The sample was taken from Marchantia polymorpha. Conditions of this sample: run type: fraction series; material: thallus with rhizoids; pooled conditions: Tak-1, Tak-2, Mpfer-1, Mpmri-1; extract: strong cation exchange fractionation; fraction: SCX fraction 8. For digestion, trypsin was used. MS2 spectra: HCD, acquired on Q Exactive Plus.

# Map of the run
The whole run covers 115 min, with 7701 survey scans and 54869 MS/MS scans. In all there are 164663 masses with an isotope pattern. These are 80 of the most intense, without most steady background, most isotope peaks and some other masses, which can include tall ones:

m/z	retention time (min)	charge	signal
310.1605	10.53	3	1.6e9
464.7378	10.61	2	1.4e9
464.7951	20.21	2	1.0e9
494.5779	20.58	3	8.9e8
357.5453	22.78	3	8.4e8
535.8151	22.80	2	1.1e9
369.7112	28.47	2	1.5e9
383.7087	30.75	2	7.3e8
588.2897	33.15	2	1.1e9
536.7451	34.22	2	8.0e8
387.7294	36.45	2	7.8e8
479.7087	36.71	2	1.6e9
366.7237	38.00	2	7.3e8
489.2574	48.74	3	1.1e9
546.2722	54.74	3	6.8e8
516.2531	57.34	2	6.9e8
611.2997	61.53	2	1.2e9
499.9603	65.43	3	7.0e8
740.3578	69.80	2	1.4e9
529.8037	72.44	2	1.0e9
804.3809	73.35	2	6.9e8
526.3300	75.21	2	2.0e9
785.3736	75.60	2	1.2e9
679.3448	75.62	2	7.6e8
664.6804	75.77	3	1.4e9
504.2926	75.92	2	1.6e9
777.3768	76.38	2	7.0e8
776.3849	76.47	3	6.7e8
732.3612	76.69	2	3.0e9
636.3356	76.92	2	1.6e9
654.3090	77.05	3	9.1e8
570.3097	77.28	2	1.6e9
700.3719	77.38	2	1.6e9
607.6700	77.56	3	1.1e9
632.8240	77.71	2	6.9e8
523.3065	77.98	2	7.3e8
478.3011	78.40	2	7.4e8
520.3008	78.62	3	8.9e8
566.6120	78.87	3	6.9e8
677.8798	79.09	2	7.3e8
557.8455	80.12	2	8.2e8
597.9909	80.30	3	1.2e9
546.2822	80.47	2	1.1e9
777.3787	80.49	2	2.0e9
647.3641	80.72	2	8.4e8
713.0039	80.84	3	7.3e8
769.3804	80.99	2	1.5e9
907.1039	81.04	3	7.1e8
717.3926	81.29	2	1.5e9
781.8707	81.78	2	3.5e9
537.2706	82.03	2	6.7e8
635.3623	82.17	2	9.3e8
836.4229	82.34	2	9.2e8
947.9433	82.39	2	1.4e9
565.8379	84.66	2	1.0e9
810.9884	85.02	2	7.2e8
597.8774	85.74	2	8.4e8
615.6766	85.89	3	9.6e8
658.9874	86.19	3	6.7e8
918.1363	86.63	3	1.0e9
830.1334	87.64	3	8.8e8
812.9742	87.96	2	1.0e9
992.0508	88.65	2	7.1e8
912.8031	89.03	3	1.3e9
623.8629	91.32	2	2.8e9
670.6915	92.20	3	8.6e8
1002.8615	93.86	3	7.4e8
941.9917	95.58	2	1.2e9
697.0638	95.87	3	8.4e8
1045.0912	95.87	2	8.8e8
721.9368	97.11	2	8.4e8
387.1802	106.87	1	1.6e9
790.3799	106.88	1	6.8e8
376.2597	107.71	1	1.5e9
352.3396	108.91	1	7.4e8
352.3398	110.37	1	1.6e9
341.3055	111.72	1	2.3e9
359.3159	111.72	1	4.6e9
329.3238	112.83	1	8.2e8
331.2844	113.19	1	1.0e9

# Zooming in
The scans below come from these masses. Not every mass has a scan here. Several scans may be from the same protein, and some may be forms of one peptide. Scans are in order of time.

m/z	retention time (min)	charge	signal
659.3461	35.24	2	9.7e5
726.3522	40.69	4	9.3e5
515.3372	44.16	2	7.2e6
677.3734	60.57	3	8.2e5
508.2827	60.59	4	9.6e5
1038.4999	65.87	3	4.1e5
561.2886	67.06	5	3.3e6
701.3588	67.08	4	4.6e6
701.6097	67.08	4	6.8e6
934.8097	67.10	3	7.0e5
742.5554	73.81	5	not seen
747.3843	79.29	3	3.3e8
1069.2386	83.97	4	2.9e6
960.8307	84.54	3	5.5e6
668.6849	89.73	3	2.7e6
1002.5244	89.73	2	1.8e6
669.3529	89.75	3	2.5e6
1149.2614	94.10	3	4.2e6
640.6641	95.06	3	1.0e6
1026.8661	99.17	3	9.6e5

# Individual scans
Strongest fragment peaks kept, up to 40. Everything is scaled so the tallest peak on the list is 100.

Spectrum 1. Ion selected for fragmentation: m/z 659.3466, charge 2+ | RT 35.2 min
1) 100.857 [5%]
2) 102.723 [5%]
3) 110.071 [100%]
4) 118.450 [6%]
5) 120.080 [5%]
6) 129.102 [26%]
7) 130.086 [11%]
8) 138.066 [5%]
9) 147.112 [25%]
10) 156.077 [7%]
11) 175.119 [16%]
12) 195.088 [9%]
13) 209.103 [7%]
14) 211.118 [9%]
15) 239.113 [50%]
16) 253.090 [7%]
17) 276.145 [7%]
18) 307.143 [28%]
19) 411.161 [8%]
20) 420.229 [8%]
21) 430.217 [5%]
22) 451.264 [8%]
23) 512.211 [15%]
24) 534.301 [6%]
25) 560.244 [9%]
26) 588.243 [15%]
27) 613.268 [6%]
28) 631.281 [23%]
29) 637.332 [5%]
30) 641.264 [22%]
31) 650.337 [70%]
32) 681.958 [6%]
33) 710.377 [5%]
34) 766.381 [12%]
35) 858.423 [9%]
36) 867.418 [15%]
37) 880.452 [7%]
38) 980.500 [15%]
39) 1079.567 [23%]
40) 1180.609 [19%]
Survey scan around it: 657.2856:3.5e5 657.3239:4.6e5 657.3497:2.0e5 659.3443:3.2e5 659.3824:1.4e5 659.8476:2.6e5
Sequences that fit:
#1 HTVLTGTSTLC[Carbamidomethyl]K [near certain]
Source protein: D-ribulose kinase (Mp_5g23840, A0AAF6BLL5)
Ions assigned:
  110.07 imm. H
  129.10 y1-H2O
  130.09 y1-NH3
  147.11 y1
  211.12 a2
  239.11 b2
  307.14 y2
  420.23 y3
  451.26 b4
  534.30 b5-H2O
  650.34 precursor-H2O²⁺
  710.38 b7
  766.38 y7
  867.42 y8
  880.45 b9-H2O
  980.50 y9
  1079.57 y10
  1180.61 y11

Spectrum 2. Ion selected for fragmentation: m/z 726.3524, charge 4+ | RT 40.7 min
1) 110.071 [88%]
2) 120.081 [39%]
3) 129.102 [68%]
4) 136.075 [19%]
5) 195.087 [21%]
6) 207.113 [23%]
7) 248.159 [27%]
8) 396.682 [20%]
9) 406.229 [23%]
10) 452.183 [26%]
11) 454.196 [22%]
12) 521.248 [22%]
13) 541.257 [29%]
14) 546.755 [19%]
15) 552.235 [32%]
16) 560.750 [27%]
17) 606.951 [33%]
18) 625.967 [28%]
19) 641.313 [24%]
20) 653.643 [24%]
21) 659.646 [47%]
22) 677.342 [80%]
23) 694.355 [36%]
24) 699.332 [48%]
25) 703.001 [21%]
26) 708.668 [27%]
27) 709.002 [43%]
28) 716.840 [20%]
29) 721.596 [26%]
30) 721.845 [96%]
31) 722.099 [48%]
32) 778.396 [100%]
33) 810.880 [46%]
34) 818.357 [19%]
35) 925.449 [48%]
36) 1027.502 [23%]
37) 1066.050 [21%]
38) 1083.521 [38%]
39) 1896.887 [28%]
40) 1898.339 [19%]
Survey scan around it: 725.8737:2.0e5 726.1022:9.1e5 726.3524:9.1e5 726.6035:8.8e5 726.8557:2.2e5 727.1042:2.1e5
Sequences that fit:
#1 HGEQKPDDNVKEKDPTGTFTGVDSATK picked at isotope +1 [near certain]
Source protein: Uncharacterized protein (MARPO_0077s0049, A0A2R6WLK2)
Ions assigned:
  110.07 imm. H
  120.08 imm. F
  129.10 y1-H2O
  195.09 b2
  248.16 y2
  396.68 b7²⁺
  406.23 y4
  452.18 b4
  454.20 b8²⁺
  521.25 y5
  552.24 b10-NH3²⁺
  560.75 b10²⁺
  606.95 b16³⁺
  625.97 b17³⁺
  641.31 y13²⁺
  659.65 b18³⁺
  677.34 b6
  708.67 b19³⁺
  709.00 b19³⁺ M+1
  721.60 precursor-H2O⁴⁺
  721.85 precursor-NH3⁴⁺
  722.10 precursor-NH3⁴⁺ M+1
  778.40 y8
  810.88 b14²⁺
  925.45 y9
  1083.52 y11

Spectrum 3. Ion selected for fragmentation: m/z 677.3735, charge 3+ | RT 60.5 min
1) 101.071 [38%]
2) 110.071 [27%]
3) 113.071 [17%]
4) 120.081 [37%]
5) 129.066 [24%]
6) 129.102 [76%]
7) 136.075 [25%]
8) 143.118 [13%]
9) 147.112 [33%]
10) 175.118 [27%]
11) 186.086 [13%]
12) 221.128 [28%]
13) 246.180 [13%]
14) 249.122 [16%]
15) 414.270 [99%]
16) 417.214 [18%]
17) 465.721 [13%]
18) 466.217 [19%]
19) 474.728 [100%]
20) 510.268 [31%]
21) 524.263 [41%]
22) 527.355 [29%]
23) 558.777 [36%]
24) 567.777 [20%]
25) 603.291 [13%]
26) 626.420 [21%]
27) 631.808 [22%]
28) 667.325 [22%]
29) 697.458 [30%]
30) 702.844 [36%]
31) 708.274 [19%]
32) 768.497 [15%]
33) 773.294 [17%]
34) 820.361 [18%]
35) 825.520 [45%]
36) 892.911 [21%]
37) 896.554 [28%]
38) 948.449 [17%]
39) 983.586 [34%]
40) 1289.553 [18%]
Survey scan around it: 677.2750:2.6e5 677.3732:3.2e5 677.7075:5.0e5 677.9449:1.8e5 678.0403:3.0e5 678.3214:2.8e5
Sequences that fit:
#1 KPGDLHGQDVSAGAAVLPAVK [near certain]
Source protein: Uncharacterized protein (MARPO_0077s0049, A0A2R6WLK2)
Ions assigned:
  101.07 imm. Q
  110.07 imm. H
  129.07 int(AG)
  129.10 y1-H2O
  147.11 y1
  186.09 int(GQ)
  246.18 y2
  414.27 y4
  417.21 b8²⁺
  465.72 b9-H2O²⁺
  466.22 b9-NH3²⁺
  474.73 b9²⁺
  524.26 b10²⁺
  527.36 y5
  558.78 b11-H2O²⁺
  567.78 b11²⁺
  603.29 b12²⁺
  626.42 y6
  631.81 b13²⁺
  667.33 b14²⁺
  697.46 y7
  702.84 b15²⁺
  768.50 y8
  825.52 y9
  896.55 y10
  948.45 b9
  983.59 y11

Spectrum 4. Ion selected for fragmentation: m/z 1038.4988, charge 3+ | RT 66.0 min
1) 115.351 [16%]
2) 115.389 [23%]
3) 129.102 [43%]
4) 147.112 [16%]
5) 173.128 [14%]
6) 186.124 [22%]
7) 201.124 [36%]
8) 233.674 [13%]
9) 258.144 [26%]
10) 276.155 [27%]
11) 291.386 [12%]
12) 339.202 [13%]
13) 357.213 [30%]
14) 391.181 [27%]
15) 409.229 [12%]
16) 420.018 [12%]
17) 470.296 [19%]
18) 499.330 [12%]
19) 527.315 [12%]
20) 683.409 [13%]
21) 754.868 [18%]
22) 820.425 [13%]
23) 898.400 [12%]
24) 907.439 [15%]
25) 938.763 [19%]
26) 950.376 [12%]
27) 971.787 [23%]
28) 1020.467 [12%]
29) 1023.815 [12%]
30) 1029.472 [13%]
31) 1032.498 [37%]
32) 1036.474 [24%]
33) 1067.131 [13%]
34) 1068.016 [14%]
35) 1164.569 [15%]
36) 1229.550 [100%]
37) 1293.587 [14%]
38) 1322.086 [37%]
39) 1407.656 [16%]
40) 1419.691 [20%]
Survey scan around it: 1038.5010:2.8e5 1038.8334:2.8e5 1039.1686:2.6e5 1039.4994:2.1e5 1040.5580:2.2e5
Sequences that fit:
#1 SLVGLGKPSSDFETADESQKESTQSIDEK picked at isotope +1 [very likely]
Source protein: Uncharacterized protein (MARPO_0077s0049, A0A2R6WLK2)
Ions assigned:
  129.10 y1-H2O
  147.11 y1
  173.13 a2
  186.12 int(GK)
  201.12 b2
  258.14 y2-H2O
  276.16 y2
  339.20 b4-H2O
  357.21 b4
  391.18 y3
  470.30 b5
  527.32 b6
  898.40 y16²⁺
  907.44 y8
  1032.50 precursor-NH3³⁺
  1036.47 y9
  1164.57 y10
  1229.55 y22²⁺
  1293.59 y23²⁺
  1322.09 y24²⁺

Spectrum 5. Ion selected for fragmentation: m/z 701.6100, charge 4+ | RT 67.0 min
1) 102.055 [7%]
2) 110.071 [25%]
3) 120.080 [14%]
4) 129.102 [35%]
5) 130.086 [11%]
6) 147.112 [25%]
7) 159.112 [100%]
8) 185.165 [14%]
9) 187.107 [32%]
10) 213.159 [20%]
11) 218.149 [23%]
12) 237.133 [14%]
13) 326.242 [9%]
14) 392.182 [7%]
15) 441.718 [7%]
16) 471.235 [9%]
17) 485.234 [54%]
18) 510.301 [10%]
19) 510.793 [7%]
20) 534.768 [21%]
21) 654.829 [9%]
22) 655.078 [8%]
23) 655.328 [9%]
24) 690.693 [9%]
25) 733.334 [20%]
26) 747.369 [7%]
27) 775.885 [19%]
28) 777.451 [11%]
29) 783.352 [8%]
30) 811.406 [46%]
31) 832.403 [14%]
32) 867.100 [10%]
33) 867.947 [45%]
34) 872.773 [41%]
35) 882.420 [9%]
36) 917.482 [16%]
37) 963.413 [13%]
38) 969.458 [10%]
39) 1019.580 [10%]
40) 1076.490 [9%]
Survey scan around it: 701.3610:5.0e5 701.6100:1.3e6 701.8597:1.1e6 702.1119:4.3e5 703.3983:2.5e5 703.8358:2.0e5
Sequences that fit:
#1 SVSTDKDVHVIAGSEEEGGKADLFIAK picked at isotope +1 [very likely]
Source protein: Uncharacterized protein (MARPO_0077s0049, A0A2R6WLK2)
Ions assigned:
  102.06 imm. E
  110.07 imm. H
  120.08 imm. F
  129.10 y1-H2O
  130.09 y1-NH3
  147.11 y1
  159.11 a2
  185.17 int(VI-CO)
  187.11 b2
  213.16 int(VI)
  218.15 y2
  237.13 int(VH)
  485.23 b9²⁺
  510.30 y10²⁺
  534.77 b10²⁺
  654.83 y25⁴⁺
  655.08 y25⁴⁺ M+1
  655.33 y25⁴⁺ M+2
  690.69 y20³⁺
  733.33 b7
  747.37 y14²⁺
  775.89 y15²⁺
  777.45 y7
  811.41 y16²⁺
  832.40 b8
  867.95 y17²⁺
  872.77 y25³⁺
  917.48 y18²⁺
  969.46 b9
  1019.58 y10

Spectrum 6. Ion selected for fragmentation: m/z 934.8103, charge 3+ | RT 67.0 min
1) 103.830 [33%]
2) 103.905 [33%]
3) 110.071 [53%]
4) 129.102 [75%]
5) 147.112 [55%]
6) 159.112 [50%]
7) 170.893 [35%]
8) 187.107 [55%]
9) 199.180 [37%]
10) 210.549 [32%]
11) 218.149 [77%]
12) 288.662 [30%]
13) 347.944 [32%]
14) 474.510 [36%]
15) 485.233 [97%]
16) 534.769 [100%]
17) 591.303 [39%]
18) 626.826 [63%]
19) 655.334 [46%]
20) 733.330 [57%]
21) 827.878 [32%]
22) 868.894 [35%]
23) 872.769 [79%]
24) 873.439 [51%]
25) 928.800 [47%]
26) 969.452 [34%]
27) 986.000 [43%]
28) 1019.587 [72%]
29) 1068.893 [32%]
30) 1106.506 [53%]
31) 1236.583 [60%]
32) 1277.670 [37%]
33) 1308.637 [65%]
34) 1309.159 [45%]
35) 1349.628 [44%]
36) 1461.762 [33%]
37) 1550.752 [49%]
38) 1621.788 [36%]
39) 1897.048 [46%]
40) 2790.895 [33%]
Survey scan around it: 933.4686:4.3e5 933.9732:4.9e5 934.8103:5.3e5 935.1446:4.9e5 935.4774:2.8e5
Sequences that fit:
#1 SVSTDKDVHVIAGSEEEGGKADLFIAK [near certain]
Source protein: Uncharacterized protein (MARPO_0077s0049, A0A2R6WLK2)
Ions assigned:
  110.07 imm. H
  129.10 y1-H2O
  147.11 y1
  159.11 a2
  187.11 b2
  218.15 y2
  485.23 b9²⁺
  534.77 b10²⁺
  591.30 b11²⁺
  626.83 b12²⁺
  655.33 b13²⁺
  733.33 b7
  827.88 b16²⁺
  872.77 y25³⁺
  928.80 precursor-H2O³⁺
  969.45 b9
  986.00 y19²⁺
  1019.59 y10
  1106.51 b22²⁺
  1236.58 b24²⁺
  1277.67 y12
  1308.64 y25²⁺
  1550.75 y15
  1621.79 y16

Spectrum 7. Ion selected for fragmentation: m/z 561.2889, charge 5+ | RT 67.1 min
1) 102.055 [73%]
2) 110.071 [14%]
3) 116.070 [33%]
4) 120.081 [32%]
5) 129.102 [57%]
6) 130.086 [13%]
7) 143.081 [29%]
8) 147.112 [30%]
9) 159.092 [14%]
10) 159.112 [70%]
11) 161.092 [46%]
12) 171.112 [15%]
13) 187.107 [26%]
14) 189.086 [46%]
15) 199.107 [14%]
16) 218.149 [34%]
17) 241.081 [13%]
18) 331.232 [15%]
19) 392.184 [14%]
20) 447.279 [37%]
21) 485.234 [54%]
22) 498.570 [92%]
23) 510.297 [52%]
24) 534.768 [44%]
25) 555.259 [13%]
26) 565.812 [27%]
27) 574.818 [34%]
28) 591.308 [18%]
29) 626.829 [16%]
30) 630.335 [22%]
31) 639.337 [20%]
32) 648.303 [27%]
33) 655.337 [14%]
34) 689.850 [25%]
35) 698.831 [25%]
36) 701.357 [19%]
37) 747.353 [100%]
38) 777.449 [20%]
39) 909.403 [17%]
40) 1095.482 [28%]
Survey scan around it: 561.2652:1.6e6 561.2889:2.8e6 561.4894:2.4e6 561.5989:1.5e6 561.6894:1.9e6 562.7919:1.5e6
The same neutral mass as scan 6, at another charge and at about the same time. Recurring here: that scan's b2, b9²⁺, b10²⁺, b11²⁺, b12²⁺, b13²⁺, y1 and y2.
Sequences that fit:
#1 SVSTDKDVHVIAGSEEEGGKADLFIAK [near certain]
Source protein: Uncharacterized protein (MARPO_0077s0049, A0A2R6WLK2)
Ions assigned:
  102.06 imm. E
  110.07 imm. H
  120.08 imm. F
  129.10 y1-H2O
  130.09 y1-NH3
  147.11 y1
  159.11 a2
  161.09 int(ST-CO)
  187.11 b2
  189.09 int(ST)
  218.15 y2
  331.23 y3
  485.23 b9²⁺
  510.30 y10²⁺
  534.77 b10²⁺
  565.81 y11-H2O²⁺
  574.82 y11²⁺
  591.31 b11²⁺
  626.83 b12²⁺
  630.34 y12-H2O²⁺
  639.34 y12²⁺
  655.34 b13²⁺
  689.85 b14-H2O²⁺
  701.36 precursor⁴⁺
  777.45 y7

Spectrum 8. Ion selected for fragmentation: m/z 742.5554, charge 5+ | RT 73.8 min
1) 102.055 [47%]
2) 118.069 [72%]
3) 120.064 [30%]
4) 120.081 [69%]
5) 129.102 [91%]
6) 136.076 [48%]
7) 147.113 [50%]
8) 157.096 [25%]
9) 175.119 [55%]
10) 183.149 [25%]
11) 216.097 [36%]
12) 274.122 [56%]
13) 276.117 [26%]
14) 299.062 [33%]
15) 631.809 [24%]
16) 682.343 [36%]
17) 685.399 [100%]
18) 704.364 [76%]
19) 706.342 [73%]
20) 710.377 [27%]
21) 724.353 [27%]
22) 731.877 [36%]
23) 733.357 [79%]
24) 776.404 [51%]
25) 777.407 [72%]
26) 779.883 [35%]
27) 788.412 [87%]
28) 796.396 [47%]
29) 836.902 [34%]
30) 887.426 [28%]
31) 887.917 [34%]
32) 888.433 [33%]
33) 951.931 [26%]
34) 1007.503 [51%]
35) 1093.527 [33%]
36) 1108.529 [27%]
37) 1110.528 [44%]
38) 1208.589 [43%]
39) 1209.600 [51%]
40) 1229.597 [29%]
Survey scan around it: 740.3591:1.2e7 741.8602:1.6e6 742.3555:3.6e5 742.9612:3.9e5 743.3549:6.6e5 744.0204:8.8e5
Sequences that fit:
#1 SKEEKFPTTVDTVESQETNFSDAGGHVPAESSLGK [very likely]
Source protein: Uncharacterized protein (MARPO_0077s0049, A0A2R6WLK2)
Ions assigned:
  102.06 imm. E
  120.08 imm. F
  129.10 y1-H2O
  147.11 y1
  631.81 b11²⁺
  682.34 b12²⁺
  706.34 y15²⁺
  731.88 b13²⁺
  779.88 y16²⁺
  788.41 y8
  796.40 b14²⁺
  836.90 y17²⁺
  887.43 y18²⁺
  951.93 y19²⁺
  1007.50 y10-NH3
  1209.60 y13

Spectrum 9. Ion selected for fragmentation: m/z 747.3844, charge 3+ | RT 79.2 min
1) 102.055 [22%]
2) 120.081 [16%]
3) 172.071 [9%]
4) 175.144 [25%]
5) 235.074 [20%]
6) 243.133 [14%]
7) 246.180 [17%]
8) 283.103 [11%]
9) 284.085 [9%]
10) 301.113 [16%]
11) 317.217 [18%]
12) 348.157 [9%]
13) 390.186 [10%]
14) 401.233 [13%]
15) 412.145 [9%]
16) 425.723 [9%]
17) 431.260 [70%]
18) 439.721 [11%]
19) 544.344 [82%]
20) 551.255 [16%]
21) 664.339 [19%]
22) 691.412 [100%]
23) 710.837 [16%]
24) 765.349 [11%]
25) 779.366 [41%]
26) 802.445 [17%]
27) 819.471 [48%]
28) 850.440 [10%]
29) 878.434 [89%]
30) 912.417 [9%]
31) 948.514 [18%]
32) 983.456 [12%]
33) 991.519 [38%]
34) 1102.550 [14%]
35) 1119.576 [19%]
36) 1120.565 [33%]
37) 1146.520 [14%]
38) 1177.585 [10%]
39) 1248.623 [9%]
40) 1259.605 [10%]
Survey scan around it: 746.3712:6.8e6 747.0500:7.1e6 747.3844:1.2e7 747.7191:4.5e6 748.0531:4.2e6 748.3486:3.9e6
Sequences that fit: no reliable match

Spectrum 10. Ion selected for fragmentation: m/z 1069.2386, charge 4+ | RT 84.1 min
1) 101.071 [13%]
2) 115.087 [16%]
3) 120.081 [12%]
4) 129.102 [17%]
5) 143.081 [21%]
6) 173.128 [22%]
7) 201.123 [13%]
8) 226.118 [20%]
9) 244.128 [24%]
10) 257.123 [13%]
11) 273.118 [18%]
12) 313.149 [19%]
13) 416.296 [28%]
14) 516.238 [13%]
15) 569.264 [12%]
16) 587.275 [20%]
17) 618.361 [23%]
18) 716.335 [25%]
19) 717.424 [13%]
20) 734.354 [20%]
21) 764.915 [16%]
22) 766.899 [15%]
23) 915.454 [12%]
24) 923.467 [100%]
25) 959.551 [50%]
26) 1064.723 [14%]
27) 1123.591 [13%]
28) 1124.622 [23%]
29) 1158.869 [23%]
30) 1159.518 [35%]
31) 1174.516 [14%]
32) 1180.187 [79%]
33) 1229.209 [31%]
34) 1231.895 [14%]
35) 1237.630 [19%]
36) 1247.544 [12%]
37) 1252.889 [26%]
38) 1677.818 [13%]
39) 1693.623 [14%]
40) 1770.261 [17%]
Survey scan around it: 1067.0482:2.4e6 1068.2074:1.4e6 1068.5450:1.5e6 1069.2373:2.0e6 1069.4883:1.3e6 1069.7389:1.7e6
Sequences that fit: unassigned

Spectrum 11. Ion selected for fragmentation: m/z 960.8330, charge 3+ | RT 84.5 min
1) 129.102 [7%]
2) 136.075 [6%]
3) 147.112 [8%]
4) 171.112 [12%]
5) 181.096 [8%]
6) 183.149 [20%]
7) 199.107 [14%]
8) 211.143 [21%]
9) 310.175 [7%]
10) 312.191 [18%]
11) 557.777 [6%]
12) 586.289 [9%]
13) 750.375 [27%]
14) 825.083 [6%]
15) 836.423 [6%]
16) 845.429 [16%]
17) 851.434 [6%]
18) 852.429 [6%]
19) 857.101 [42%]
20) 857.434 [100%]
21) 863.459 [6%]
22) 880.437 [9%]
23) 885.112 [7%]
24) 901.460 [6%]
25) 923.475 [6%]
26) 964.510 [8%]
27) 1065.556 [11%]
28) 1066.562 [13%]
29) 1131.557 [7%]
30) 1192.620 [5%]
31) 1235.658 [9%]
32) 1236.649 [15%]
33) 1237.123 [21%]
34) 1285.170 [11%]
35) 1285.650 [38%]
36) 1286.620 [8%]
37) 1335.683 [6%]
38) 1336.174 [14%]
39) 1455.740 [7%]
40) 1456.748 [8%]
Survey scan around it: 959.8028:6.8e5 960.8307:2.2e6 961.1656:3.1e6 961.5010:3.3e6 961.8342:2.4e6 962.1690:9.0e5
Sequences that fit:
#1 LPTPPITLNDEPHGYGLTTLPNASAYK [very likely]
Source protein: Uncharacterized protein (MARPO_0077s0049, A0A2R6WLK2)
Ions assigned:
  129.10 y1-H2O
  136.08 imm. Y
  147.11 y1
  183.15 a2
  211.14 b2
  310.18 y2
  312.19 b3
  750.38 y7
  836.42 y16-H2O²⁺
  845.43 y16²⁺
  857.10 y24³⁺
  857.43 y24³⁺ M+1
  863.46 y8
  964.51 y9
  1065.56 y10
  1066.56 y10 M+1
  1131.56 y21²⁺
  1235.66 y12
  1455.74 y14
  1456.75 y14 M+1

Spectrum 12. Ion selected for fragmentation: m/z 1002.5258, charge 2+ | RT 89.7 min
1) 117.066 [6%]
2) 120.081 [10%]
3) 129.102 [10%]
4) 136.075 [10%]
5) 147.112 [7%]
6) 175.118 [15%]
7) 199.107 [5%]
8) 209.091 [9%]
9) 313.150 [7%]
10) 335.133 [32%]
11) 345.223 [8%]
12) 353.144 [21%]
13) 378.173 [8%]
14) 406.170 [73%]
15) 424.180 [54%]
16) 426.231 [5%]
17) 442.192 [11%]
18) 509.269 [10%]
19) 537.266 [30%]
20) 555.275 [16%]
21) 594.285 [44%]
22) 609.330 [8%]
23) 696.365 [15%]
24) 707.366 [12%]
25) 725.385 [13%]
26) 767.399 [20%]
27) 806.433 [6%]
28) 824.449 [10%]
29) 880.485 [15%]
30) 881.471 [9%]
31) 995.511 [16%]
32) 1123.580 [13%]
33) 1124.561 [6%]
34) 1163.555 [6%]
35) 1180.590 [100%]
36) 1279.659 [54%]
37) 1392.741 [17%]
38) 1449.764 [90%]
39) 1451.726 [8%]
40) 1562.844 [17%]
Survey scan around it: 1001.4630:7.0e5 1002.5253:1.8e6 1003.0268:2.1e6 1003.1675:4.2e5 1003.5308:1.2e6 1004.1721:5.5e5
Sequences that fit:
#1 EPGSAIGLVGQDIASTYGLR [near certain]
Source protein: D-ribulose kinase (Mp_5g23840, A0AAF6BLL5)
Ions assigned:
  136.08 imm. Y
  175.12 y1
  199.11 a2
  209.09 b2-H2O
  313.15 int(PGSA)
  345.22 y3
  353.14 b4-H2O
  424.18 b5-H2O
  426.23 int(PGSAI)
  442.19 b5
  537.27 b6-H2O
  555.28 b6
  594.29 b7-H2O
  609.33 y5
  696.37 y6
  707.37 b8-H2O
  725.39 b8
  767.40 y7
  806.43 b9-H2O
  824.45 b9
  880.49 y8
  881.47 b10
  995.51 y9
  1123.58 y10
  1124.56 b12
  1163.56 y11-NH3
  1180.59 y11
  1279.66 y12
  1392.74 y13
  1449.76 y14
  1562.84 y15

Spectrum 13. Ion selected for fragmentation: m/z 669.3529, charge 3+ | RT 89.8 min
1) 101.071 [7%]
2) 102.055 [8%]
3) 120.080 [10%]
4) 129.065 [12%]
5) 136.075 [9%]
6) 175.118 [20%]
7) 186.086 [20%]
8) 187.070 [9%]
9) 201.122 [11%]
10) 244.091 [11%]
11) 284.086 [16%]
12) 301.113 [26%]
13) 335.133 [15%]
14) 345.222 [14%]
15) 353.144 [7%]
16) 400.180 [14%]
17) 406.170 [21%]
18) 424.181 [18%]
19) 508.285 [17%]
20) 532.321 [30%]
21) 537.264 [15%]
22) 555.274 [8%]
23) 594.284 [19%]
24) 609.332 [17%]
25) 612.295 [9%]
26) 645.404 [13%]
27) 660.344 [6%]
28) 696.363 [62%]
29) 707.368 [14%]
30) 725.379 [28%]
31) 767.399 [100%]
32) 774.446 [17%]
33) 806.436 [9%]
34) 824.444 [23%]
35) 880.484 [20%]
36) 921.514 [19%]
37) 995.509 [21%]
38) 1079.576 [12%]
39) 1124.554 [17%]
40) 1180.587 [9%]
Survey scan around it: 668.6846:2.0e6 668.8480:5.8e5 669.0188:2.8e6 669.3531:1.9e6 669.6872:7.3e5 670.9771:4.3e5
Sequences that fit:
#1 EPGSAIGLVGQDIASTYGLR picked at isotope +2 [near certain]
Source protein: D-ribulose kinase (Mp_5g23840, A0AAF6BLL5)
Ions assigned:
  101.07 imm. Q
  102.06 a1
  136.08 imm. Y
  175.12 y1
  186.09 int(GQ)
  244.09 int(QD)
  301.11 int(GQD)
  345.22 y3
  353.14 b4-H2O
  400.18 int(VGQD)
  424.18 b5-H2O
  508.29 y4
  537.26 b6-H2O
  555.27 b6
  594.28 b7-H2O
  609.33 y5
  612.30 b7
  696.36 y6
  707.37 b8-H2O
  725.38 b8
  767.40 y7
  806.44 b9-H2O
  824.44 b9
  880.48 y8
  995.51 y9
  1124.55 b12
  1180.59 y11

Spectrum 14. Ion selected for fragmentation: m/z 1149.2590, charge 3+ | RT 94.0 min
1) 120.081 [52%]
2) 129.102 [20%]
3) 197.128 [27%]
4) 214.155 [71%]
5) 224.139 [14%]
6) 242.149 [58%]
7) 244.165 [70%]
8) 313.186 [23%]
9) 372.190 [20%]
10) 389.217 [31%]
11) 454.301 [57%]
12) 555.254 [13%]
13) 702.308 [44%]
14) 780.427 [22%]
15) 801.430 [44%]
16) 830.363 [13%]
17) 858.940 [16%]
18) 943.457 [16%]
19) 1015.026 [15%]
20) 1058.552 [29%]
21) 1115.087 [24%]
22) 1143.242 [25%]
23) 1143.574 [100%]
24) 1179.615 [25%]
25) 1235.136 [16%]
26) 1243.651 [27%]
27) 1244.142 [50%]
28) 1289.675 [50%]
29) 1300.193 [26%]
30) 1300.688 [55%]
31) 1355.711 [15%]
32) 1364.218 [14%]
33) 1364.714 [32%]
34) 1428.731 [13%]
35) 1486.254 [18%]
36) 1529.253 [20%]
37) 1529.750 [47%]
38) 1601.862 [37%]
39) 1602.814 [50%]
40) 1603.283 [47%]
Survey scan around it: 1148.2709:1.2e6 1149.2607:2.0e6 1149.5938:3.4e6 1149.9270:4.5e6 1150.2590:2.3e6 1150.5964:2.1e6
Sequences that fit:
#1 QLFSNEQLQELSAQIDPSKPSPLDYYPLPK [near certain]
Source protein: D-ribulose kinase (Mp_5g23840, A0AAF6BLL5)
Ions assigned:
  120.08 imm. F
  129.10 y1-H2O
  214.16 a2
  224.14 b2-H2O
  242.15 b2
  244.17 y2
  313.19 int(AQI)
  372.19 b3-NH3
  389.22 b3
  454.30 y4
  702.31 b6-NH3
  780.43 y6
  801.43 y14²⁺
  830.36 b7-NH3
  858.94 y15²⁺
  943.46 b8-NH3
  1015.03 y18²⁺
  1058.55 y19²⁺
  1115.09 y20²⁺
  1143.24 precursor-H2O³⁺
  1143.57 precursor-NH3³⁺
  1179.62 y21²⁺
  1235.14 y22-NH3²⁺
  1243.65 y22²⁺
  1244.14 y22²⁺ M+1
  1289.68 y11
  1300.19 y23²⁺
  1300.69 y23²⁺ M+1
  1355.71 y24-NH3²⁺
  1364.22 y24²⁺
  1364.71 y24²⁺ M+1
  1428.73 y25²⁺
  1529.25 y27²⁺
  1529.75 y27²⁺ M+1
  1601.86 y14
  1602.81 y28²⁺

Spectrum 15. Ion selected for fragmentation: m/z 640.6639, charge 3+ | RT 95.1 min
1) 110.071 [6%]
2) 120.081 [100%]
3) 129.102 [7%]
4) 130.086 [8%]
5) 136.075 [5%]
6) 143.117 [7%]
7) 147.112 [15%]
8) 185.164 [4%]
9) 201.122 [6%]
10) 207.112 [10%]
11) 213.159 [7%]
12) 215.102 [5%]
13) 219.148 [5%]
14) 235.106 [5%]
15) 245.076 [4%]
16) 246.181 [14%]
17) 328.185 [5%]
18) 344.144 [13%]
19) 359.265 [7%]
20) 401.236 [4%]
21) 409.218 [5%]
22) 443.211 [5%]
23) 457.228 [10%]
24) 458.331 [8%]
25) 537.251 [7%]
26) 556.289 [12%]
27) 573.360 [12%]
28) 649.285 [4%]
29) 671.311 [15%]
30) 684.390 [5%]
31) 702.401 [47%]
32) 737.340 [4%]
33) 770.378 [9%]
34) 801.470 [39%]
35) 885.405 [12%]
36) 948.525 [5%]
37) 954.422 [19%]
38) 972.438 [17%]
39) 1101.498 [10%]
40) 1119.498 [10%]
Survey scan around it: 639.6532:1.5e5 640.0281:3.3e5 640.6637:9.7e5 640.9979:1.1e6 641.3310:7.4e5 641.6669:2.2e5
Sequences that fit:
#1 GLTHFDVDSFVEDVLVK [near certain]
Source protein: Uncharacterized protein (AXG93_3137s1120, A0A176W569)
Ions assigned:
  110.07 imm. H
  120.08 imm. F
  129.10 y1-H2O
  130.09 y1-NH3
  143.12 a2
  147.11 y1
  185.16 int(VL-CO)
  207.11 int(SF-CO)
  213.16 int(VL)
  215.10 int(DV)
  235.11 int(SF)
  245.08 int(ED)
  246.18 y2
  328.19 int(DVL)
  344.14 int(VED)
  359.27 y3
  401.24 y7²⁺
  409.22 b4
  443.21 b8²⁺
  457.23 int(EDVL)
  458.33 y4
  556.29 b5
  573.36 y5
  671.31 b6
  684.39 y6-H2O
  702.40 y6
  770.38 b7
  801.47 y7
  885.41 b8
  948.53 y8
  954.42 b9-H2O
  972.44 b9
  1101.50 b10-H2O
  1119.50 b10

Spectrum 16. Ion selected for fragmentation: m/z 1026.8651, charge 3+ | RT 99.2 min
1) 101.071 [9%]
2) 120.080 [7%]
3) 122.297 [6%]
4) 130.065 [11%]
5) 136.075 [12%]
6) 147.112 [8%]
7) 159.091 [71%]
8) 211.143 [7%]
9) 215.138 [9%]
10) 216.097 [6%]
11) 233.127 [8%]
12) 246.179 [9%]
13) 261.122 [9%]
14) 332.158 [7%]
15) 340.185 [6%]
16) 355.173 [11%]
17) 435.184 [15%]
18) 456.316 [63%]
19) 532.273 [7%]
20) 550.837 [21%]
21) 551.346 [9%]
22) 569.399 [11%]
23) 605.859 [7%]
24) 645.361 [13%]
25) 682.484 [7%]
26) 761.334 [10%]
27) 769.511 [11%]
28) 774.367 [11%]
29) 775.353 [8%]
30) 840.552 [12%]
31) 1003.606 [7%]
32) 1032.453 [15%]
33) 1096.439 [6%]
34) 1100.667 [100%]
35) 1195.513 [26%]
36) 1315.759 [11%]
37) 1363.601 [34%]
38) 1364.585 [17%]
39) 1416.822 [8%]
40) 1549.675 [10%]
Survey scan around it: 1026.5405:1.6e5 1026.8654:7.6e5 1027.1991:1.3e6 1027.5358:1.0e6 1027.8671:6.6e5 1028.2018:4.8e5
Sequences that fit:
#1 VGYDPELEEYPAWLTSQPYASLLPLVK [near certain]
Source protein: D-ribulose kinase (Mp_5g23840, A0AAF6BLL5)
Ions assigned:
  101.07 imm. Q
  136.08 imm. Y
  147.11 y1
  159.09 imm. W
  211.14 int(LP)
  215.14 int(LT)
  216.10 int(SQ)
  233.13 int(YP-CO)
  246.18 y2
  261.12 int(YP)
  332.16 int(YPA)
  340.19 int(PEL)
  355.17 int(PAW)
  435.18 b4
  456.32 y4
  532.27 int(PYASL)
  550.84 y10²⁺
  569.40 y5
  605.86 y11-H2O²⁺
  645.36 int(PYASLL)
  682.48 y6
  761.33 int(PELEEY)
  769.51 y7
  774.37 b7
  840.55 y8
  1003.61 y9
  1032.45 b9
  1100.67 y10
  1195.51 b10
  1315.76 y12
  1363.60 b12
  1416.82 y13
  1549.68 b13

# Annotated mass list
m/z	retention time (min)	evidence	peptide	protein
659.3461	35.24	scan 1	HTVLTGTSTLC[Carbamidomethyl]K	D-ribulose kinase (A0AAF6BLL5)
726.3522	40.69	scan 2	HGEQKPDDNVKEKDPTGTFTGVDSATK picked at isotope +1	Uncharacterized protein (A0A2R6WLK2)
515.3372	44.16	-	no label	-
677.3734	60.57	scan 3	KPGDLHGQDVSAGAAVLPAVK	Uncharacterized protein (A0A2R6WLK2)
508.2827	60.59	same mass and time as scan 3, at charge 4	KPGDLHGQDVSAGAAVLPAVK	Uncharacterized protein (A0A2R6WLK2)
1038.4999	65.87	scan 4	SLVGLGKPSSDFETADESQKESTQSIDEK picked at isotope +1	Uncharacterized protein (A0A2R6WLK2)
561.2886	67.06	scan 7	SVSTDKDVHVIAGSEEEGGKADLFIAK	Uncharacterized protein (A0A2R6WLK2)
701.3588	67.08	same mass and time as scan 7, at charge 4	SVSTDKDVHVIAGSEEEGGKADLFIAK	Uncharacterized protein (A0A2R6WLK2)
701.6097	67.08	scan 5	SVSTDKDVHVIAGSEEEGGKADLFIAK picked at isotope +1	Uncharacterized protein (A0A2R6WLK2)
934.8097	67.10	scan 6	SVSTDKDVHVIAGSEEEGGKADLFIAK	Uncharacterized protein (A0A2R6WLK2)
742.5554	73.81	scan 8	SKEEKFPTTVDTVESQETNFSDAGGHVPAESSLGK	Uncharacterized protein (A0A2R6WLK2)
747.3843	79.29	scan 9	no label	-
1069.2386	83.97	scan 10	no label	-
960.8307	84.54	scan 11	LPTPPITLNDEPHGYGLTTLPNASAYK	Uncharacterized protein (A0A2R6WLK2)
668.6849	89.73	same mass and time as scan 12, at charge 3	EPGSAIGLVGQDIASTYGLR	D-ribulose kinase (A0AAF6BLL5)
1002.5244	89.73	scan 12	EPGSAIGLVGQDIASTYGLR	D-ribulose kinase (A0AAF6BLL5)
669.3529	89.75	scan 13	EPGSAIGLVGQDIASTYGLR picked at isotope +2	D-ribulose kinase (A0AAF6BLL5)
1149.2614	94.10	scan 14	QLFSNEQLQELSAQIDPSKPSPLDYYPLPK	D-ribulose kinase (A0AAF6BLL5)
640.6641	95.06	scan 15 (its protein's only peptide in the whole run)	GLTHFDVDSFVEDVLVK	Uncharacterized protein (A0A176W569) (rests on one peptide)
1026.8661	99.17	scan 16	VGYDPELEEYPAWLTSQPYASLLPLVK	D-ribulose kinase (A0AAF6BLL5)

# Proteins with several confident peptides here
- Scans 1, 12, 13, 14 and 16: 4 peptides of D-ribulose kinase (Mp_5g23840, A0AAF6BLL5). These scans cover residues 201-212, 256-302 and 378-407 of its 522 residues.
- Scans 2, 3, 4, 5, 6, 7, 8 and 11: 6 peptides of Uncharacterized protein (MARPO_0077s0049, A0A2R6WLK2). These scans cover residues 56-82, 312-338, 751-785, 825-853, 934-960 and 1086-1106 of its 1288 residues.